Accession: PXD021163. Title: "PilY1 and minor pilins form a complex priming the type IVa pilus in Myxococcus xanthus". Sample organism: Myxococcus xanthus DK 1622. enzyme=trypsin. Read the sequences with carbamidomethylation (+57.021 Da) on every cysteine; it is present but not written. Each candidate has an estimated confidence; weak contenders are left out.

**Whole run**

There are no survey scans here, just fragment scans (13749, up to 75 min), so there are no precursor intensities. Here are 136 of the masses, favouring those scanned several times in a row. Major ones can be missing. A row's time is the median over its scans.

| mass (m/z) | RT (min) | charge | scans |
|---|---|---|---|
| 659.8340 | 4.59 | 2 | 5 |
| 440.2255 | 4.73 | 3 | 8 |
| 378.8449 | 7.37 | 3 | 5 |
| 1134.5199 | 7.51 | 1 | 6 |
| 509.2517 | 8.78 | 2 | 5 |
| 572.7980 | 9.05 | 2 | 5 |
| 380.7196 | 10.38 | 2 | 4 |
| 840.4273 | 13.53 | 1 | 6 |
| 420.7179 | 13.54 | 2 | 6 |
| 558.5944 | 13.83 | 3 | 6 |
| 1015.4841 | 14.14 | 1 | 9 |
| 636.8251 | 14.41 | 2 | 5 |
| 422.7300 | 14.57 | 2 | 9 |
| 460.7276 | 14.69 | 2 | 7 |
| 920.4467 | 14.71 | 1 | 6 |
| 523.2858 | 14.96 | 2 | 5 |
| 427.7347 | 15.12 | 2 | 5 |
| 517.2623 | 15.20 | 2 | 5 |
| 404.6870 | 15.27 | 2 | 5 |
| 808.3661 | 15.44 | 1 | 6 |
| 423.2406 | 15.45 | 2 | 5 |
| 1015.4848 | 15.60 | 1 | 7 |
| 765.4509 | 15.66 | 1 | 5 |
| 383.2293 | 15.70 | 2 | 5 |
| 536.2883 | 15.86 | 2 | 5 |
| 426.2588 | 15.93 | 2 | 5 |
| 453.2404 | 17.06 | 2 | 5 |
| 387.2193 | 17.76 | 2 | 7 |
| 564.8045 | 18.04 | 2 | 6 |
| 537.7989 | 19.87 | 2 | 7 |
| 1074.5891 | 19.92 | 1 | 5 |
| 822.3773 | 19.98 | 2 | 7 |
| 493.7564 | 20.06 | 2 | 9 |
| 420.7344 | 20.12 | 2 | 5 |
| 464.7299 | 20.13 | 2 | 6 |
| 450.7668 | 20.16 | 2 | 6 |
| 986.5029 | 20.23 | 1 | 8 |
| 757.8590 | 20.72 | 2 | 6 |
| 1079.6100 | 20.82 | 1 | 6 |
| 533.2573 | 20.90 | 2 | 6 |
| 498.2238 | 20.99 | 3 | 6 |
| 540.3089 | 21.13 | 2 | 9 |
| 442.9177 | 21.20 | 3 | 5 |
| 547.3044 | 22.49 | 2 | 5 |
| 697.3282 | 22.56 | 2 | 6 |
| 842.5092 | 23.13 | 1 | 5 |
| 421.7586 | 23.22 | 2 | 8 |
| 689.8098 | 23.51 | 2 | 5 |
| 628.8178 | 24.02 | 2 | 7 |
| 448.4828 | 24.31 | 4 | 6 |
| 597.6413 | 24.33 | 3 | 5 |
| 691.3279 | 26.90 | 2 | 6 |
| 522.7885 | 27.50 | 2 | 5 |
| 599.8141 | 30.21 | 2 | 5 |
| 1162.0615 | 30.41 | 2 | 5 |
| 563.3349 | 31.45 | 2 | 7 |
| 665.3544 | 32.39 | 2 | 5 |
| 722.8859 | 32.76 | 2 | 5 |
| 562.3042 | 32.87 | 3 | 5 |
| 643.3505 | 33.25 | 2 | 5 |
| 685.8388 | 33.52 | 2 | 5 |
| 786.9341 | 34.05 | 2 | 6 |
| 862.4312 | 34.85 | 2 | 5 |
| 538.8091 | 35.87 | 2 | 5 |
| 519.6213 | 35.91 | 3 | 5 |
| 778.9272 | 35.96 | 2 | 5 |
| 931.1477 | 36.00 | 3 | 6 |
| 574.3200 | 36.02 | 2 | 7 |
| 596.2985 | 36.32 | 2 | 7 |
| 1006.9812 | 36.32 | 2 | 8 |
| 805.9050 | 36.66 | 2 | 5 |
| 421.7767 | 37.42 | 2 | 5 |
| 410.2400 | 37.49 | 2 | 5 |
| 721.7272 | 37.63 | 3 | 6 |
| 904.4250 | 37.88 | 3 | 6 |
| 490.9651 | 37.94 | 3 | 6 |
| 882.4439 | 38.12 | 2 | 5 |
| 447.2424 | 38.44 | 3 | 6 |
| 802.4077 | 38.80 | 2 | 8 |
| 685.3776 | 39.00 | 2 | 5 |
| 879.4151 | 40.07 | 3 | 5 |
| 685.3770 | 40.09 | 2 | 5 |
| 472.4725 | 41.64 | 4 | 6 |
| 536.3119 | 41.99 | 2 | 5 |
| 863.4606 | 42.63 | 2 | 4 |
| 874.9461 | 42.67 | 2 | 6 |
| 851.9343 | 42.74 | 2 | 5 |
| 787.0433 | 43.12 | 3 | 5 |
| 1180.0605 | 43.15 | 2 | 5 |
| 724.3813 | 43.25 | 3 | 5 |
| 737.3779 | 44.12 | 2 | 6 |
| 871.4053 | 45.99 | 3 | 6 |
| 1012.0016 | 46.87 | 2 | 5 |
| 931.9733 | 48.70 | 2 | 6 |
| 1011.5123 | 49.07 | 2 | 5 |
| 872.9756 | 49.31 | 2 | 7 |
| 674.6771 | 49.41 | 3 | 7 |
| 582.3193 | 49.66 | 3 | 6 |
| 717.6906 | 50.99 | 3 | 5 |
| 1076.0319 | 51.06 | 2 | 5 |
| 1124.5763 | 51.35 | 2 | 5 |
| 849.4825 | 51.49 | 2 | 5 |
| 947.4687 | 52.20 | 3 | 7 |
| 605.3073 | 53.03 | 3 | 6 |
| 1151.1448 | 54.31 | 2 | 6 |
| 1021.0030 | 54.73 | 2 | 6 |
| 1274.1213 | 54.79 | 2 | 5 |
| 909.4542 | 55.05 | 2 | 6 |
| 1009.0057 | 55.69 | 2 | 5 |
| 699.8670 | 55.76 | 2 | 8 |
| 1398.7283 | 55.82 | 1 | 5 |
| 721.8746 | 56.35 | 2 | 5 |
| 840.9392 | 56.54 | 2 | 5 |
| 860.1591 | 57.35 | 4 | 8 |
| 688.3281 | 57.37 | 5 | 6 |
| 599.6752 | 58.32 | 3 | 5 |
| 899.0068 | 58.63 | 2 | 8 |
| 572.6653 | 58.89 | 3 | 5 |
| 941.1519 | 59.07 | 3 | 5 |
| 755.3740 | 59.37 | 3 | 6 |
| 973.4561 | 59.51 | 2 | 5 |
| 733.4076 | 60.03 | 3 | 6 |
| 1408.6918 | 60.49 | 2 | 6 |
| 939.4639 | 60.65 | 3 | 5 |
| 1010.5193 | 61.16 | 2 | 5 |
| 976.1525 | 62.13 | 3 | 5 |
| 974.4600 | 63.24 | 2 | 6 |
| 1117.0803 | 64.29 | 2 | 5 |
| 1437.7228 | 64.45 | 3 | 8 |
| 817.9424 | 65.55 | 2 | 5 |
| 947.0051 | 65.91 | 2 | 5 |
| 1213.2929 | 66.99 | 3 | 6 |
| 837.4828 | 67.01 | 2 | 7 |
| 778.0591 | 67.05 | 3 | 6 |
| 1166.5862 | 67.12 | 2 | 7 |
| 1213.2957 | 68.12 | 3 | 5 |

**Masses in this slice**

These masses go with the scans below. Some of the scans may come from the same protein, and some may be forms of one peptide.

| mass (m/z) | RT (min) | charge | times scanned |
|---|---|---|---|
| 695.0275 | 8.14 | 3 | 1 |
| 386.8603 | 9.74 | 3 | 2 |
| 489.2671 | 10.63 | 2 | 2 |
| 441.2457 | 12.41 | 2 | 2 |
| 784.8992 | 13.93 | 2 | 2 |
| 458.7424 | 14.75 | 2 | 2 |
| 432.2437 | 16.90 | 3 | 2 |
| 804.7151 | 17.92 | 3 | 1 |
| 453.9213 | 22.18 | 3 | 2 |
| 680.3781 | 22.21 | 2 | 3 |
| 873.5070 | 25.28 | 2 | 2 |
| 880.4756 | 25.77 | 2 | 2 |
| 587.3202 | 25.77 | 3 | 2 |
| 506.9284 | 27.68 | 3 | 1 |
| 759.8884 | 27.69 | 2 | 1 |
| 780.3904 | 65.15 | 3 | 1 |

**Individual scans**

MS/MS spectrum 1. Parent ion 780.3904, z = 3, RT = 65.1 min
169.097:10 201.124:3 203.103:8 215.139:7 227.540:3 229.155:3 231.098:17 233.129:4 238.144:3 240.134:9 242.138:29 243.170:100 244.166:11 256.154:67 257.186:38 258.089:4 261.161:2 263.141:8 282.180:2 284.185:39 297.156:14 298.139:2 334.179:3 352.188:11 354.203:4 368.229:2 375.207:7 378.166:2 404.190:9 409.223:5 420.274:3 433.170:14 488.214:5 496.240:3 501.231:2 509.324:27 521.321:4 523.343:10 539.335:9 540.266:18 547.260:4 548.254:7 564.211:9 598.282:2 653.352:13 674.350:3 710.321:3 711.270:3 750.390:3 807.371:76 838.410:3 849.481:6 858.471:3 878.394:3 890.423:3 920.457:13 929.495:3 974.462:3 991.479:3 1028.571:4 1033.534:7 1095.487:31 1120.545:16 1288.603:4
Top candidate: TEFTLDNGLEVSLLPYGDMPK
Match confidence: near certain, 99%
Source protein: Peptidase, M16 (Pitrilysin) family (MXAN_1624, Q1DBU7)
Fragment annotation: y2 244.166; y3 375.207; y5 547.260; y6 710.321; y7 807.371; y7 2+ 404.190; y8 920.457; y9 1033.534; b2 231.098; b3 378.166; b8 878.394; b9 991.479; b12-H2O 1288.603; a2 203.103; PYGD internal 433.170; PYGDM internal 564.211

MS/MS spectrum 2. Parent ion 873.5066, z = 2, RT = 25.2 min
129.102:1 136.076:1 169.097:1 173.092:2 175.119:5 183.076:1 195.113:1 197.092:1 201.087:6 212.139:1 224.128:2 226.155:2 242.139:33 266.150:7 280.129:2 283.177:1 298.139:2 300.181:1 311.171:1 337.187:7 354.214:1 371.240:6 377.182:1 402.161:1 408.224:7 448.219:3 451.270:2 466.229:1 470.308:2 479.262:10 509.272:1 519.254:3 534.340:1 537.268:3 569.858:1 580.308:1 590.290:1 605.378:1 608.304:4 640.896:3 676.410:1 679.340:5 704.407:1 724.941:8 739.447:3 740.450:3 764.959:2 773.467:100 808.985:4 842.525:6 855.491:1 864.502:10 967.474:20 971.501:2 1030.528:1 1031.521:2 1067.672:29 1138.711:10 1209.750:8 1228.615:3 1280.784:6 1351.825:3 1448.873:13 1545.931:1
Top candidate: EAPPAAAAPKPFKVPVR
Match confidence: near certain, 99%
Source protein: Peptidase, M16 (Pitrilysin) family (MXAN_1624, Q1DBU7)
Fragment annotation: y1 175.119; y3 371.240; y4 470.308; y7 842.525; y9 1067.672; y9 2+ 534.340; y10 1138.711; y10 2+ 569.858; y11 1209.750; y11 2+ 605.378; y12 1280.784; y12 2+ 640.896; y13 1351.825; y13 2+ 676.410; y14 1448.873; y14 2+ 724.941; y15 1545.931; y15 2+ 773.467; y16 2+ 808.985; b2 201.087; b3 298.139; b5 466.229; b6 537.268; b7 608.304; b8 679.340; y3-NH3 354.214; y15-NH3 2+ 764.959; b2-H2O 183.076; b3-H2O 280.129; b4-H2O 377.182; b5-H2O 448.219; b6-H2O 519.254; b7-H2O 590.290; a2 173.092; a6 509.272; a7 580.308; p-H2O 2+ 864.502; AP internal 169.097; PP internal 195.113; PK internal 226.155; APP internal 266.150; PAAA internal 311.171; APPA internal 337.187; PPAAA internal 408.224; PPAAAA internal 479.262

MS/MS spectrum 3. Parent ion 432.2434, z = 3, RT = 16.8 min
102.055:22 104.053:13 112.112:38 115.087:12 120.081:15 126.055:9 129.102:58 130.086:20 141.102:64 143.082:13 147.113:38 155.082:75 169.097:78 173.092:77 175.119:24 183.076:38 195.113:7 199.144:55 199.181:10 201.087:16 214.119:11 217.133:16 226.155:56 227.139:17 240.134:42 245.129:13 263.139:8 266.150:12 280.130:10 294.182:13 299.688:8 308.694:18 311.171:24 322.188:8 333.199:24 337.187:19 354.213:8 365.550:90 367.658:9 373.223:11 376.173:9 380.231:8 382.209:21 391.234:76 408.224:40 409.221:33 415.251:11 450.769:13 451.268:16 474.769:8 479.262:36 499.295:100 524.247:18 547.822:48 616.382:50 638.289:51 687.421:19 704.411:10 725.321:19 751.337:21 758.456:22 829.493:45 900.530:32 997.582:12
Compared with scan 2, this peptide measures about 451.29 Da lighter. Shared peaks include that scan's b2. Moved by the same mass, divided by the ion's charge: scan 2's y7 to 391.234 (y3 here), y9 to 616.382 (y5 here), y9 2+ to 308.694 (y5 2+ here), y10 to 687.421 (y6 here), y11 to 758.456 (y7 here).
Top candidate: EAPPAAAAPKPFK
Match confidence: near certain, 99%
Source protein: Peptidase, M16 (Pitrilysin) family (MXAN_1624, Q1DBU7)
Fragment annotation: y1 147.113; y2 294.182; y3 391.234; y5 616.382; y5 2+ 308.694; y6 687.421; y7 758.456; y8 829.493; y8 2+ 415.251; y9 900.530; y9 2+ 450.769; y10 997.582; y10 2+ 499.295; y10 3+ 333.199; y11 2+ 547.822; y11 3+ 365.550; b2 201.087; y1-H2O 129.102; y1-NH3 130.086; y3-H2O 373.223; b2-H2O 183.076; b3-H2O 280.130; a1 102.055; a2 173.092; AAA internal 214.119; PAA internal 240.134; APP internal 266.150; PAAA internal 311.171; APPA internal 337.187; PAAAA internal 382.209; PPAAA internal 408.224; PPAAAA internal 479.262; imm(F) 120.081

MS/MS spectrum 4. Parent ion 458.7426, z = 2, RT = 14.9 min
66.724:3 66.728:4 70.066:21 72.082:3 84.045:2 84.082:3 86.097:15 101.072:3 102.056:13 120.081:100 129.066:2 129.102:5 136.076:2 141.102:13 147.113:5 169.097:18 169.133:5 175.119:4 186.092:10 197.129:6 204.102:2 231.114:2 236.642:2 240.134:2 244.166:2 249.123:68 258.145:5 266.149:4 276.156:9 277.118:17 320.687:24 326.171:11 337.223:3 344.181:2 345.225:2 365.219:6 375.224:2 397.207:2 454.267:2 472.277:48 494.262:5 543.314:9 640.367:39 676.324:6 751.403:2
Top candidate: FEPAPVEK
Match confidence: near certain, 99%
Source protein: Peptidase, M16 (Pitrilysin) family (MXAN_1624, Q1DBU7)
Fragment annotation: y1 147.113; y2 276.156; y3 375.224; y4 472.277; y4 2+ 236.642; y5 543.314; y6 640.367; y6 2+ 320.687; b2 277.118; y1-H2O 129.102; y2-H2O 258.145; y4-H2O 454.267; y7-H2O 751.403; a2 249.123; PA-CO internal 141.102; PA internal 169.097; PV-CO internal 169.133; PV internal 197.129; PAP internal 266.149; PVE internal 326.171; PAPV internal 365.219; APVE internal 397.207; PAPVE internal 494.262; imm(P) 70.066; imm(V) 72.082; imm(E-H2O) 84.045; imm(K-NH3) 84.082; imm(E) 102.056; imm(F) 120.081

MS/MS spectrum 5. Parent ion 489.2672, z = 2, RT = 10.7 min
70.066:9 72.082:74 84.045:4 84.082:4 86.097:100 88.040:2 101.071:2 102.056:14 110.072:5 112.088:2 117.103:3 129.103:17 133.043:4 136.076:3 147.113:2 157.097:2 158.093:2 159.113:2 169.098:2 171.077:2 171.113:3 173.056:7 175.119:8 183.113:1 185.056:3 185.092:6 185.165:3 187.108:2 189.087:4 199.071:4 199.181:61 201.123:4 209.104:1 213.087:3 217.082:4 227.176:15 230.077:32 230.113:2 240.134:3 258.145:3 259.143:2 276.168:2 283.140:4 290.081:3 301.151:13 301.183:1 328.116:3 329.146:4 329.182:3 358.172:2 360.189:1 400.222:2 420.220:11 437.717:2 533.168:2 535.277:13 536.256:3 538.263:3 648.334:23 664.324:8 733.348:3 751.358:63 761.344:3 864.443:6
Top candidate: LLSEGTTTR
Match confidence: near certain, 99%
Source protein: Peptidase, M16 (Pitrilysin) family (MXAN_1624, Q1DBU7)
Fragment annotation: y1 175.119; y2 276.168; y6 664.324; y7 751.358; y8 864.443; b2 227.176; y1-NH3 158.093; y2-NH3 259.143; y3-NH3 360.189; y7-H2O 733.348; a2 199.181; LS-H2O internal 183.113; SE-CO internal 189.087; SE-H2O internal 199.071; LS internal 201.123; SE internal 217.082; imm(E-H2O) 84.045; imm(L/I) 86.097; imm(E) 102.056; imm(R-NH3) 112.088

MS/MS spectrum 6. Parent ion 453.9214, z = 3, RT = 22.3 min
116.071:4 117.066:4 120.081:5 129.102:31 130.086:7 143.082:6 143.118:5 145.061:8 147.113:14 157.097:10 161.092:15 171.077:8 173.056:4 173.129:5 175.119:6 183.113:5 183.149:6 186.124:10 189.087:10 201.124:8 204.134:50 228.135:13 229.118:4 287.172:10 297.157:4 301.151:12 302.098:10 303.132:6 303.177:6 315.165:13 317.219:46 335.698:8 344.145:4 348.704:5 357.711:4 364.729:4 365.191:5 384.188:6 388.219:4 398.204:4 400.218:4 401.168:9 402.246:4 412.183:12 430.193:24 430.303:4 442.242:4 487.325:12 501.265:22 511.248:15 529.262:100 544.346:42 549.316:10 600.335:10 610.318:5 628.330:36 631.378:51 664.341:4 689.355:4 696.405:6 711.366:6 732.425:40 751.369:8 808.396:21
Top candidate: KGDEVVTSGGILGK
Match confidence: near certain, 99%
Source protein: Sec translocon accessory complex subunit YajC (yajC, Q1D3B5)
Fragment annotation: y1 147.113; y2 204.134; y3 317.219; y4 430.303; y5 487.325; y6 544.346; y7 631.378; y8 732.425; b2 186.124; b3 301.151; b4 430.193; b5 529.262; b6 628.330; b7 2+ 365.191; y1-H2O 129.102; y1-NH3 130.086; y8-H2O 2+ 357.711; b4-H2O 412.183; b5-H2O 511.248; b6-H2O 610.318; b7-H2O 711.366; a5 501.265; a6 600.335; SG-CO internal 117.066; SG internal 145.061; TS-CO internal 161.092; TS-H2O internal 171.077; GD internal 173.056; VT-CO internal 173.129; VT-H2O internal 183.113; TS internal 189.087; VT internal 201.124; GGI internal 228.135; EV internal 229.118; GDE internal 302.098; TSGG internal 303.132; SGGI internal 315.165; DEV internal 344.145; GDEV internal 401.168

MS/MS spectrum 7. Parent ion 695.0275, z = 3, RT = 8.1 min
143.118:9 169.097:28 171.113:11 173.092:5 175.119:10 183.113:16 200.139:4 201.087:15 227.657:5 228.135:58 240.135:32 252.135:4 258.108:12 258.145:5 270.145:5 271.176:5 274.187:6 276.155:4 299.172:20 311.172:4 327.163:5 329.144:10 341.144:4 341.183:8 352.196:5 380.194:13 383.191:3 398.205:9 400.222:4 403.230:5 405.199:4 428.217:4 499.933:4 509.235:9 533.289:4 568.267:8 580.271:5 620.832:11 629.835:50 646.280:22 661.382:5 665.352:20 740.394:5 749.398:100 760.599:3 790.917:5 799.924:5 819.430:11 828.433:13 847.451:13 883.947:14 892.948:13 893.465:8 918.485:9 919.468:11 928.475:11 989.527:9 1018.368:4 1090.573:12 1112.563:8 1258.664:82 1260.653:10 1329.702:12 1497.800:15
Top candidate: GAVAEGTPAAPATAAGEKKEEK
Match confidence: near certain, 99%
Source protein: Sec translocon accessory complex subunit YajC (yajC, Q1D3B5)
Fragment annotation: y2 276.155; y3 405.199; y4 533.289; y5 661.382; y7 847.451; y8 918.485; y9 989.527; y10 1090.573; y12 1258.664; y12 2+ 629.835; y13 1329.702; y13 2+ 665.352; y15 1497.800; y15 2+ 749.398; y16 2+ 799.924; y17 2+ 828.433; y18 2+ 892.948; y19 2+ 928.475; b3 228.135; b4 299.172; b5 428.217; y2-H2O 258.145; y12-H2O 2+ 620.832; y15-H2O 2+ 740.394; y16-H2O 2+ 790.917; y17-H2O 2+ 819.430; y18-H2O 2+ 883.947; y19-H2O 2+ 919.468; b7-H2O 568.267; a3 200.139; a4 271.176; a5 400.222; AV-CO internal 143.118; PA internal 169.097; AV internal 171.113; AT internal 173.092; AE internal 201.087; PAA internal 240.135; TPA-H2O internal 252.135; AEG internal 258.108; TPA internal 270.145; AAPA internal 311.172; GTPA internal 327.163; AAGE internal 329.144; TPAA internal 341.183

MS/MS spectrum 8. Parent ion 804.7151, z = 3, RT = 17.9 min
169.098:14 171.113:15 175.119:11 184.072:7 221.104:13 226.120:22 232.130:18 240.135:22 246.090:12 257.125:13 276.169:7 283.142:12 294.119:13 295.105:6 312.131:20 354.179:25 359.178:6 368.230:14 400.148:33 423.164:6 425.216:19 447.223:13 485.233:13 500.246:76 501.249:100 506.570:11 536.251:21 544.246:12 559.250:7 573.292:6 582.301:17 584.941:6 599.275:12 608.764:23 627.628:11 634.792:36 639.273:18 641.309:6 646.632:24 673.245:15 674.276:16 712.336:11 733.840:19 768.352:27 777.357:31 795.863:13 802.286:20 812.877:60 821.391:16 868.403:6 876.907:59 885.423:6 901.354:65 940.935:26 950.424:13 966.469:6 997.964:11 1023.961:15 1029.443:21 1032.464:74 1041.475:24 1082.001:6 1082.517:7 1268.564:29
Top candidate: MMHGTDEVKPAAPTSAQQGGSVAAA
Match confidence: near certain, 99%
Source protein: Proton/peptide symporter family protein (MXAN_2607, Q1D947)
Fragment annotation: y3 232.130; b3 400.148; b6 673.245; b7 802.286; b8 901.354; b9 1029.443; b11 2+ 599.275; b12 1268.564; b12 2+ 634.792; b14 2+ 733.840; b15 2+ 777.357; b16 2+ 812.877; b17 2+ 876.907; b18 2+ 940.935; b20 2+ 997.964; b21 2+ 1041.475; b15-H2O 2+ 768.352; b17-NH3 2+ 868.403; b21-H2O 2+ 1032.464; b22-H2O 2+ 1082.001; PA internal 169.098; VA internal 171.113; PAA internal 240.135; QQ internal 257.125; KPAA internal 368.230; PTSAQ internal 485.233

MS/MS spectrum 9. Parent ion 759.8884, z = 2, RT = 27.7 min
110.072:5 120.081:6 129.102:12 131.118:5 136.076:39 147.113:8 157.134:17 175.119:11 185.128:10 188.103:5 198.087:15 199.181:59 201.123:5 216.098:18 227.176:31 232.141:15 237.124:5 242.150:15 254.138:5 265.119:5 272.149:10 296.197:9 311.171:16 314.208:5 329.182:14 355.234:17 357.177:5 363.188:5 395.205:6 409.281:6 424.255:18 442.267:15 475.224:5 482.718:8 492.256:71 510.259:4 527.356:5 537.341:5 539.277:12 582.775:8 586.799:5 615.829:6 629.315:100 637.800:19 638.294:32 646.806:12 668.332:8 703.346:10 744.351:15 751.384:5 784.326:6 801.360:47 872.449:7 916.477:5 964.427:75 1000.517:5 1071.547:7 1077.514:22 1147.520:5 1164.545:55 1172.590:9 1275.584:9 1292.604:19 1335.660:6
Top candidate: LLQSLYGDHPYGR
Match confidence: near certain, 99%
Source protein: Peptidase, M16 (Pitrilysin) family (MXAN_1624, Q1DBU7)
Fragment annotation: y1 175.119; y2 232.141; y3 395.205; y4 492.256; y5 629.315; y7 801.360; y8 964.427; y8 2+ 482.718; y9 1077.514; y10 1164.545; y10 2+ 582.775; y11 1292.604; y11 2+ 646.806; y12 2+ 703.346; b2 227.176; b3 355.234; b4 442.267; y10-NH3 1147.520; y11-NH3 1275.584; y11-H2O 2+ 637.800; y11-NH3 2+ 638.294; b4-H2O 424.255; b5-H2O 537.341; b8-H2O 872.449; a2 199.181; QS-CO internal 188.103; QS-H2O internal 198.087; SL internal 201.123; QS internal 216.098; LQ internal 242.150; LQS-H2O internal 311.171; LQS internal 329.182; imm(H) 110.072; imm(Y) 136.076
Probable second peptide in the scan: ALYTAQKSFFSEK (2+), giving y1 147.113; b2 185.128; y3 363.188; y4 510.259; y8 1000.517; y9 1071.547; y10 1172.590; y11 1335.660

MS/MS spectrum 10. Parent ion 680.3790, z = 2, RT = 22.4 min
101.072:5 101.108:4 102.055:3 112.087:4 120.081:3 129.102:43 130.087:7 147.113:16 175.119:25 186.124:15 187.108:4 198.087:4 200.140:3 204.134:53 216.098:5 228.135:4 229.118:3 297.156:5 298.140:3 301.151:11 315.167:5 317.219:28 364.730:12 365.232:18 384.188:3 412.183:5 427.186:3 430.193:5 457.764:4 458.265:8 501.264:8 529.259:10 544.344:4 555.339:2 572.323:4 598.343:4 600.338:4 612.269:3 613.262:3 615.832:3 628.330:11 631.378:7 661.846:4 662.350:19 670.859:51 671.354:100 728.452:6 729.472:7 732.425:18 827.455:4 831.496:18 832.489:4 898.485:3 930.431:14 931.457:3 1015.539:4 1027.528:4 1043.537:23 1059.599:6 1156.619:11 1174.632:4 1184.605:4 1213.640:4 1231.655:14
Same neutral mass as scan 6, in a different charge state and at about the same time. The peaks in common include scan 6's b5, b6, y1, y2, y3, y6, y7 and y8.
Top candidate: KGDEVVTSGGILGK
Match confidence: near certain, 99%
Source protein: Sec translocon accessory complex subunit YajC (yajC, Q1D3B5)
Fragment annotation: y1 147.113; y2 204.134; y3 317.219; y6 544.344; y7 631.378; y8 732.425; y9 831.496; y11 1059.599; y12 1174.632; y13 1231.655; b2 186.124; b3 301.151; b4 430.193; b5 529.259; b6 628.330; b11 1043.537; b12 1156.619; b13 1213.640; y1-H2O 129.102; y1-NH3 130.087; y2-NH3 187.108; b4-H2O 412.183; a1 101.108; a5 501.264; a6 600.338; a11 1015.539; GGI internal 228.135; SGGI internal 315.167; imm(E) 102.055

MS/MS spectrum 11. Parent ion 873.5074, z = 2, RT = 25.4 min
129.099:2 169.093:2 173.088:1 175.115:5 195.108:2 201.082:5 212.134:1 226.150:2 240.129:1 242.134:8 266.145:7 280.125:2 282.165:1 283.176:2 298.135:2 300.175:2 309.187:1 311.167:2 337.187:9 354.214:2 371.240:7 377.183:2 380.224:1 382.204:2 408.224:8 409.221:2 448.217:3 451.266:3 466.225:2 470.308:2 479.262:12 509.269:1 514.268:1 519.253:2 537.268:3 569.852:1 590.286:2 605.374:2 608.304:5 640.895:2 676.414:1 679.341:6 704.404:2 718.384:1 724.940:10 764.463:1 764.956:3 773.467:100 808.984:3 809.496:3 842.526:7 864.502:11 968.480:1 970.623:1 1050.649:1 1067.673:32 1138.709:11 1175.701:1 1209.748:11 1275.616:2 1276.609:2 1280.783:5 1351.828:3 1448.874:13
Same precursor as scan 2 and at about the same time. Shared peaks include that scan's y12, y12 2+, y13, y13 2+, y14, y14 2+, y15 2+ and y16 2+.
Top candidate: EAPPAAAAPKPFKVPVR
Match confidence: near certain, 99%
Source protein: Peptidase, M16 (Pitrilysin) family (MXAN_1624, Q1DBU7)
Fragment annotation: y3 371.240; y4 470.308; y7 842.526; y8 970.623; y9 1067.673; y10 1138.709; y11 1209.748; y11 2+ 605.374; y12 1280.783; y12 2+ 640.895; y13 1351.828; y13 2+ 676.414; y14 1448.874; y14 2+ 724.940; y15 2+ 773.467; y16 2+ 808.984; b5 466.225; b6 537.268; b7 608.304; b8 679.341; y3-NH3 354.214; y9-NH3 1050.649; y15-NH3 2+ 764.956; b4-H2O 377.183; b5-H2O 448.217; b6-H2O 519.253; a6 509.269; p-H2O 2+ 864.502; APPA internal 337.187; PPAAA internal 408.224; PPAAAA internal 479.262

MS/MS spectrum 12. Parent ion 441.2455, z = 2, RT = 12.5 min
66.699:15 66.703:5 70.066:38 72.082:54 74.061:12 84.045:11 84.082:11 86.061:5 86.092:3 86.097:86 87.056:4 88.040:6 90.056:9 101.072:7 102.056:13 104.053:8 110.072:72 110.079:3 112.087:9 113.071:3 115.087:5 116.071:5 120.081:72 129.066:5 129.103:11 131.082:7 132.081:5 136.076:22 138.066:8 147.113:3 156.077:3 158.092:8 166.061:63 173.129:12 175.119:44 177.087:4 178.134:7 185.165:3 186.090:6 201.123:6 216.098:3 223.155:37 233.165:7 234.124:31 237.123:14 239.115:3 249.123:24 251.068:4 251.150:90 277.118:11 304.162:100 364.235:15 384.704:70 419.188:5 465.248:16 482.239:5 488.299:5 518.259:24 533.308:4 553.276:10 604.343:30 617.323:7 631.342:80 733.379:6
Top candidate: IHLVDER
Match confidence: near certain, 99%
Source protein: Sec translocon accessory complex subunit YajC (yajC, Q1D3B5)
Fragment annotation: y1 175.119; y2 304.162; y3 419.188; y4 518.259; y5 631.342; y6 2+ 384.704; b2 251.150; b3 364.235; y1-NH3 158.092; a2 223.155; HLVD internal 465.248; imm(V) 72.082; imm(E-H2O) 84.045; imm(L/I) 86.097; imm(D) 88.040; imm(E) 102.056; imm(H) 110.072; imm(R-NH3) 112.087

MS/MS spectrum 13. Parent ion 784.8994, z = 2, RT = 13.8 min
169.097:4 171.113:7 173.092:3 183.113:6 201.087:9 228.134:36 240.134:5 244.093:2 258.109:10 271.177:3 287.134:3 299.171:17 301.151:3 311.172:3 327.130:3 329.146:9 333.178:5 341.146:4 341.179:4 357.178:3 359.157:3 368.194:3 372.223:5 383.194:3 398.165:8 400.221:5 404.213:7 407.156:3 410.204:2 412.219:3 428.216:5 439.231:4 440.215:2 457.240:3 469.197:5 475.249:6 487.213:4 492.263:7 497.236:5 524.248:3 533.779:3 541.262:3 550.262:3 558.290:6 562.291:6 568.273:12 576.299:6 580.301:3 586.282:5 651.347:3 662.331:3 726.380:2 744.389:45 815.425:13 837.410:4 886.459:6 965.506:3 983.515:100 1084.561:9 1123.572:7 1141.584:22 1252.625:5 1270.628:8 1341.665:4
Compared with scan 7, the neutral mass is about 514.28 Da lighter. The peaks in common include scan 7's b3, b4 and b5. Moved by the same mass: that scan's y7 to 333.178 (y3 here), y8 to 404.213 (y4 here), y9 to 475.249 (y5 here), y10 to 576.299 (y6 here), y12 to 744.389 (y8 here).
Top candidate: GAVAEGTPAAPATAAGEK
Match confidence: near certain, 99%
Source protein: Sec translocon accessory complex subunit YajC (yajC, Q1D3B5)
Fragment annotation: y3 333.178; y4 404.213; y5 475.249; y6 576.299; y8 744.389; y9 815.425; y10 886.459; y11 983.515; y11 2+ 492.263; y12 1084.561; y13 1141.584; y14 1270.628; y15 1341.665; b3 228.134; b4 299.171; b5 428.216; b7 586.282; y5-H2O 457.240; y6-H2O 558.290; y8-H2O 726.380; y11-H2O 965.506; y12-H2O 2+ 533.779; y13-H2O 1123.572; y13-H2O 2+ 562.291; y14-H2O 1252.625; y15-H2O 2+ 662.331; b5-H2O 410.204; b7-H2O 568.273; a4 271.177; a5 400.221; PA internal 169.097; AV internal 171.113; AT internal 173.092; AE internal 201.087; PAA internal 240.134; AEG internal 258.109; TAAG internal 301.151; AAPA internal 311.172; AAGE internal 329.146; TPAA internal 341.179; VAEG internal 357.178; AEGT internal 359.157; PATAA internal 412.219

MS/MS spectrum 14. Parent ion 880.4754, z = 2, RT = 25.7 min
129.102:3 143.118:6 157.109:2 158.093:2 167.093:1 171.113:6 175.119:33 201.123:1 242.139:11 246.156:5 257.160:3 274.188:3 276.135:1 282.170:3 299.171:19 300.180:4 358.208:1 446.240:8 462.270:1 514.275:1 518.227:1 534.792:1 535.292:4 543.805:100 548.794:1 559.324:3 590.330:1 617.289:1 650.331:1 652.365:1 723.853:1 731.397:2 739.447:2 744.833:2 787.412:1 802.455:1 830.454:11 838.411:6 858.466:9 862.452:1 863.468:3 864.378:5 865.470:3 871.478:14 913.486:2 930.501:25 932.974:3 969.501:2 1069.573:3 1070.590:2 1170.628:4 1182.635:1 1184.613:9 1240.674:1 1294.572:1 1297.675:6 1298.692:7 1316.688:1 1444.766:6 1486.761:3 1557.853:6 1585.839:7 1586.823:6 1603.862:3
Top candidate: AVQFIDRPGSVQSTVR
Match confidence: near certain, 99%
Source protein: Peptidase, M16 (Pitrilysin) family (MXAN_1624, Q1DBU7)
Fragment annotation: y1 175.119; y2 274.188; y4 462.270; y5 590.330; y9 930.501; y10 2+ 543.805; y13 2+ 731.397; b2 171.113; b3 299.171; b4 446.240; b5 559.324; b7 830.454; b11 1170.628; b12 1298.692; b14 1486.761; b15 1585.839; y1-H2O 157.109; y1-NH3 158.093; y2-NH3 257.160; y3-NH3 358.208; y10-NH3 1069.573; y10-NH3 2+ 535.292; y11-NH3 1184.613; y13-NH3 1444.766; a2 143.118; a7 802.455; p-H2O 2+ 871.478; TV internal 201.123; QF internal 276.135

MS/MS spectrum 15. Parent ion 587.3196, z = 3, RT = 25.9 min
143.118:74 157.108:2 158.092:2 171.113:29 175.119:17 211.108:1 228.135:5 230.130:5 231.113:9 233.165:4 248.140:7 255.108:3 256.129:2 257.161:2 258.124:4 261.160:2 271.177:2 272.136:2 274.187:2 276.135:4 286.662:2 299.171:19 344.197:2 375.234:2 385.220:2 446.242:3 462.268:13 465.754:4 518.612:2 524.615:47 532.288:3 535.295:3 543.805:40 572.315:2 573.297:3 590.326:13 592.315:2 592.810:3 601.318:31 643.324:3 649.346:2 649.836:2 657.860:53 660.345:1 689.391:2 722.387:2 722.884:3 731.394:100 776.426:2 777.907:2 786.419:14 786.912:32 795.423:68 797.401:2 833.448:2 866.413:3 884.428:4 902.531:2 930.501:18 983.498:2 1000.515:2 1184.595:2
The same neutral mass as scan 14, in a different charge state and at about the same time. The peaks in common include that scan's b4, y1, y2, y4, y5, y9, y10 2+ and y13 2+.
Top candidate: AVQFIDRPGSVQSTVR
Match confidence: near certain, 99%
Source protein: Peptidase, M16 (Pitrilysin) family (MXAN_1624, Q1DBU7)
Fragment annotation: y1 175.119; y2 274.187; y3 375.234; y4 462.268; y5 590.326; y6 689.391; y7 776.426; y8 833.448; y9 930.501; y9 2+ 465.754; y10 2+ 543.805; y11 2+ 601.318; y12 2+ 657.860; y13 2+ 731.394; y14 2+ 795.423; b2 171.113; b3 299.171; b4 446.242; y1-H2O 157.108; y1-NH3 158.092; y2-NH3 257.161; y5-H2O 572.315; y5-NH3 573.297; y5-H2O 2+ 286.662; y10-NH3 2+ 535.295; y11-NH3 1184.595; y11-H2O 2+ 592.315; y11-NH3 2+ 592.810; y12-NH3 2+ 649.346; y13-H2O 2+ 722.387; y13-NH3 2+ 722.884; y14-H2O 2+ 786.419; y14-NH3 2+ 786.912; a2 143.118; a3 271.177; VQ internal 228.135; FI-CO internal 233.165; QF-CO internal 248.140; FI internal 261.160; DR internal 272.136; QF internal 276.135; IDR internal 385.220; FIDR internal 532.288

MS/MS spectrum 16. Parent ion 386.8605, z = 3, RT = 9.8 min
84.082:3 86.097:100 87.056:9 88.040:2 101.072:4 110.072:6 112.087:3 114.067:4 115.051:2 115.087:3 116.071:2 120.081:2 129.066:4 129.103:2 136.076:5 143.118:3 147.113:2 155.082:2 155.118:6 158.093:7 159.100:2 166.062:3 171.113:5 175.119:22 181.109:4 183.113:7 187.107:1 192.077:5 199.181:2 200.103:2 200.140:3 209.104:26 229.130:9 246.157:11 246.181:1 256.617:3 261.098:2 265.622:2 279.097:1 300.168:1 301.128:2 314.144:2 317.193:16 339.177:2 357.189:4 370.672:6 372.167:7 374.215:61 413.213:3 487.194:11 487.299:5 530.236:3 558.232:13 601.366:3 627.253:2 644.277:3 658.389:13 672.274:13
Top candidate: AHYDANIGAAR
Match confidence: near certain, 99%
Source protein: Peptidase, M16 (Pitrilysin) family (MXAN_1624, Q1DBU7)
Fragment annotation: y1 175.119; y2 246.157; y3 317.193; y3 2+ 159.100; y4 374.215; y5 487.299; b2 209.104; b3 372.167; b4 487.194; b5 558.232; b6 672.274; y1-NH3 158.093; y2-NH3 229.130; y3-NH3 300.168; y4-NH3 357.189; a2 181.109; a5 530.236; a6 644.277; GA-CO internal 101.072; GA internal 129.066; IG-CO internal 143.118; IG internal 171.113; GAA internal 200.103; YD internal 279.097; HY internal 301.128; imm(L/I) 86.097; imm(N) 87.056; imm(D) 88.040; imm(H) 110.072; imm(R-NH3) 112.087; imm(Y) 136.076

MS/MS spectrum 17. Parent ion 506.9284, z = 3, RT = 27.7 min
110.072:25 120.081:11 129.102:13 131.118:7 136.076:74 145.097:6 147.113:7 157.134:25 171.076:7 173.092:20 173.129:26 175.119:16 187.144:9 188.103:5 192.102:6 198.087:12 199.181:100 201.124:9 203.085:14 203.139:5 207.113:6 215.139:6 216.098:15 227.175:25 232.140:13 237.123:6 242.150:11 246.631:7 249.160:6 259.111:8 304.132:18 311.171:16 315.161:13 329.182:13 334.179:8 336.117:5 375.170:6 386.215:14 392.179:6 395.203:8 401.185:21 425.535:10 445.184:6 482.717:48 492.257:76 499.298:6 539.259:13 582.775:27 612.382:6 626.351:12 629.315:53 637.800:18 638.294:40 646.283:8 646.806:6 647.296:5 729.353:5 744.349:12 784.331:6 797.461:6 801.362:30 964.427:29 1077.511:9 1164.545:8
The same neutral mass as scan 9, in a different charge state and at about the same time. Shared peaks include that scan's y5, y7, y8, y8 2+, y9, y10, y10 2+ and y11 2+.
Top candidate: LLQSLYGDHPYGR
Match confidence: near certain, 99%
Source protein: Peptidase, M16 (Pitrilysin) family (MXAN_1624, Q1DBU7)
Fragment annotation: y1 175.119; y2 232.140; y3 395.203; y4 492.257; y4 2+ 246.631; y5 629.315; y5 2+ 315.161; y6 744.349; y7 801.362; y7 2+ 401.185; y8 964.427; y8 2+ 482.717; y9 1077.511; y9 2+ 539.259; y10 1164.545; y10 2+ 582.775; y11 2+ 646.806; b2 227.175; y7-NH3 784.331; y7-H2O 2+ 392.179; y11-H2O 2+ 637.800; y11-NH3 2+ 638.294; a2 199.181; SL-CO internal 173.129; QS-CO internal 188.103; QS-H2O internal 198.087; SL internal 201.124; QS internal 216.098; LQ internal 242.150; LQS-H2O internal 311.171; LQS internal 329.182; YGD internal 336.117; imm(H) 110.072; imm(Y) 136.076

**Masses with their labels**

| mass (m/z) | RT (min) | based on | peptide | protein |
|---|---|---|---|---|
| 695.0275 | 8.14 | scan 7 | GAVAEGTPAAPATAAGEKKEEK | yajC |
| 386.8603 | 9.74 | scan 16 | AHYDANIGAAR | Peptidase, M16 (Pitrilysin) family (Q1DBU7) |
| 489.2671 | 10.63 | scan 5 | LLSEGTTTR | Peptidase, M16 (Pitrilysin) family (Q1DBU7) |
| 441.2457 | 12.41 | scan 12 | IHLVDER | yajC |
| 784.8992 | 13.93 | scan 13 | GAVAEGTPAAPATAAGEK | yajC |
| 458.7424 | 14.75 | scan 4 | FEPAPVEK | Peptidase, M16 (Pitrilysin) family (Q1DBU7) |
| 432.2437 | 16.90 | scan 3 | EAPPAAAAPKPFK | Peptidase, M16 (Pitrilysin) family (Q1DBU7) |
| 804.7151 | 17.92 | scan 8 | MMHGTDEVKPAAPTSAQQGGSVAAA | Proton/peptide symporter family protein (Q1D947) |
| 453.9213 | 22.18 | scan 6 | KGDEVVTSGGILGK | yajC |
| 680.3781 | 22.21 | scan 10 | KGDEVVTSGGILGK | yajC |
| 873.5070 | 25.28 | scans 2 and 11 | EAPPAAAAPKPFKVPVR | Peptidase, M16 (Pitrilysin) family (Q1DBU7) |
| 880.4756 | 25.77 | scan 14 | AVQFIDRPGSVQSTVR | Peptidase, M16 (Pitrilysin) family (Q1DBU7) |
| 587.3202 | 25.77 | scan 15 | AVQFIDRPGSVQSTVR | Peptidase, M16 (Pitrilysin) family (Q1DBU7) |
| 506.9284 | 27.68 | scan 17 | LLQSLYGDHPYGR | Peptidase, M16 (Pitrilysin) family (Q1DBU7) |
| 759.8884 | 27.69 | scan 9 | LLQSLYGDHPYGR | Peptidase, M16 (Pitrilysin) family (Q1DBU7) |
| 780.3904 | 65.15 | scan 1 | TEFTLDNGLEVSLLPYGDMPK | Peptidase, M16 (Pitrilysin) family (Q1DBU7) |

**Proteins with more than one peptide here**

- Scans 1, 2, 3, 4, 5, 9, 11, 14, 15, 16 and 17: 8 peptides of Peptidase, M16 (Pitrilysin) family (MXAN_1624, Q1DBU7). These scans cover residues 37-74, 102-110, 193-205, 223-233, 242-249 and 276-291 of its 473 residues.
- Scans 6, 7, 10, 12 and 13: 4 peptides of Sec translocon accessory complex subunit YajC (yajC, Q1D3B5). These scans cover residues 54-74 and 97-118 of its 118 residues.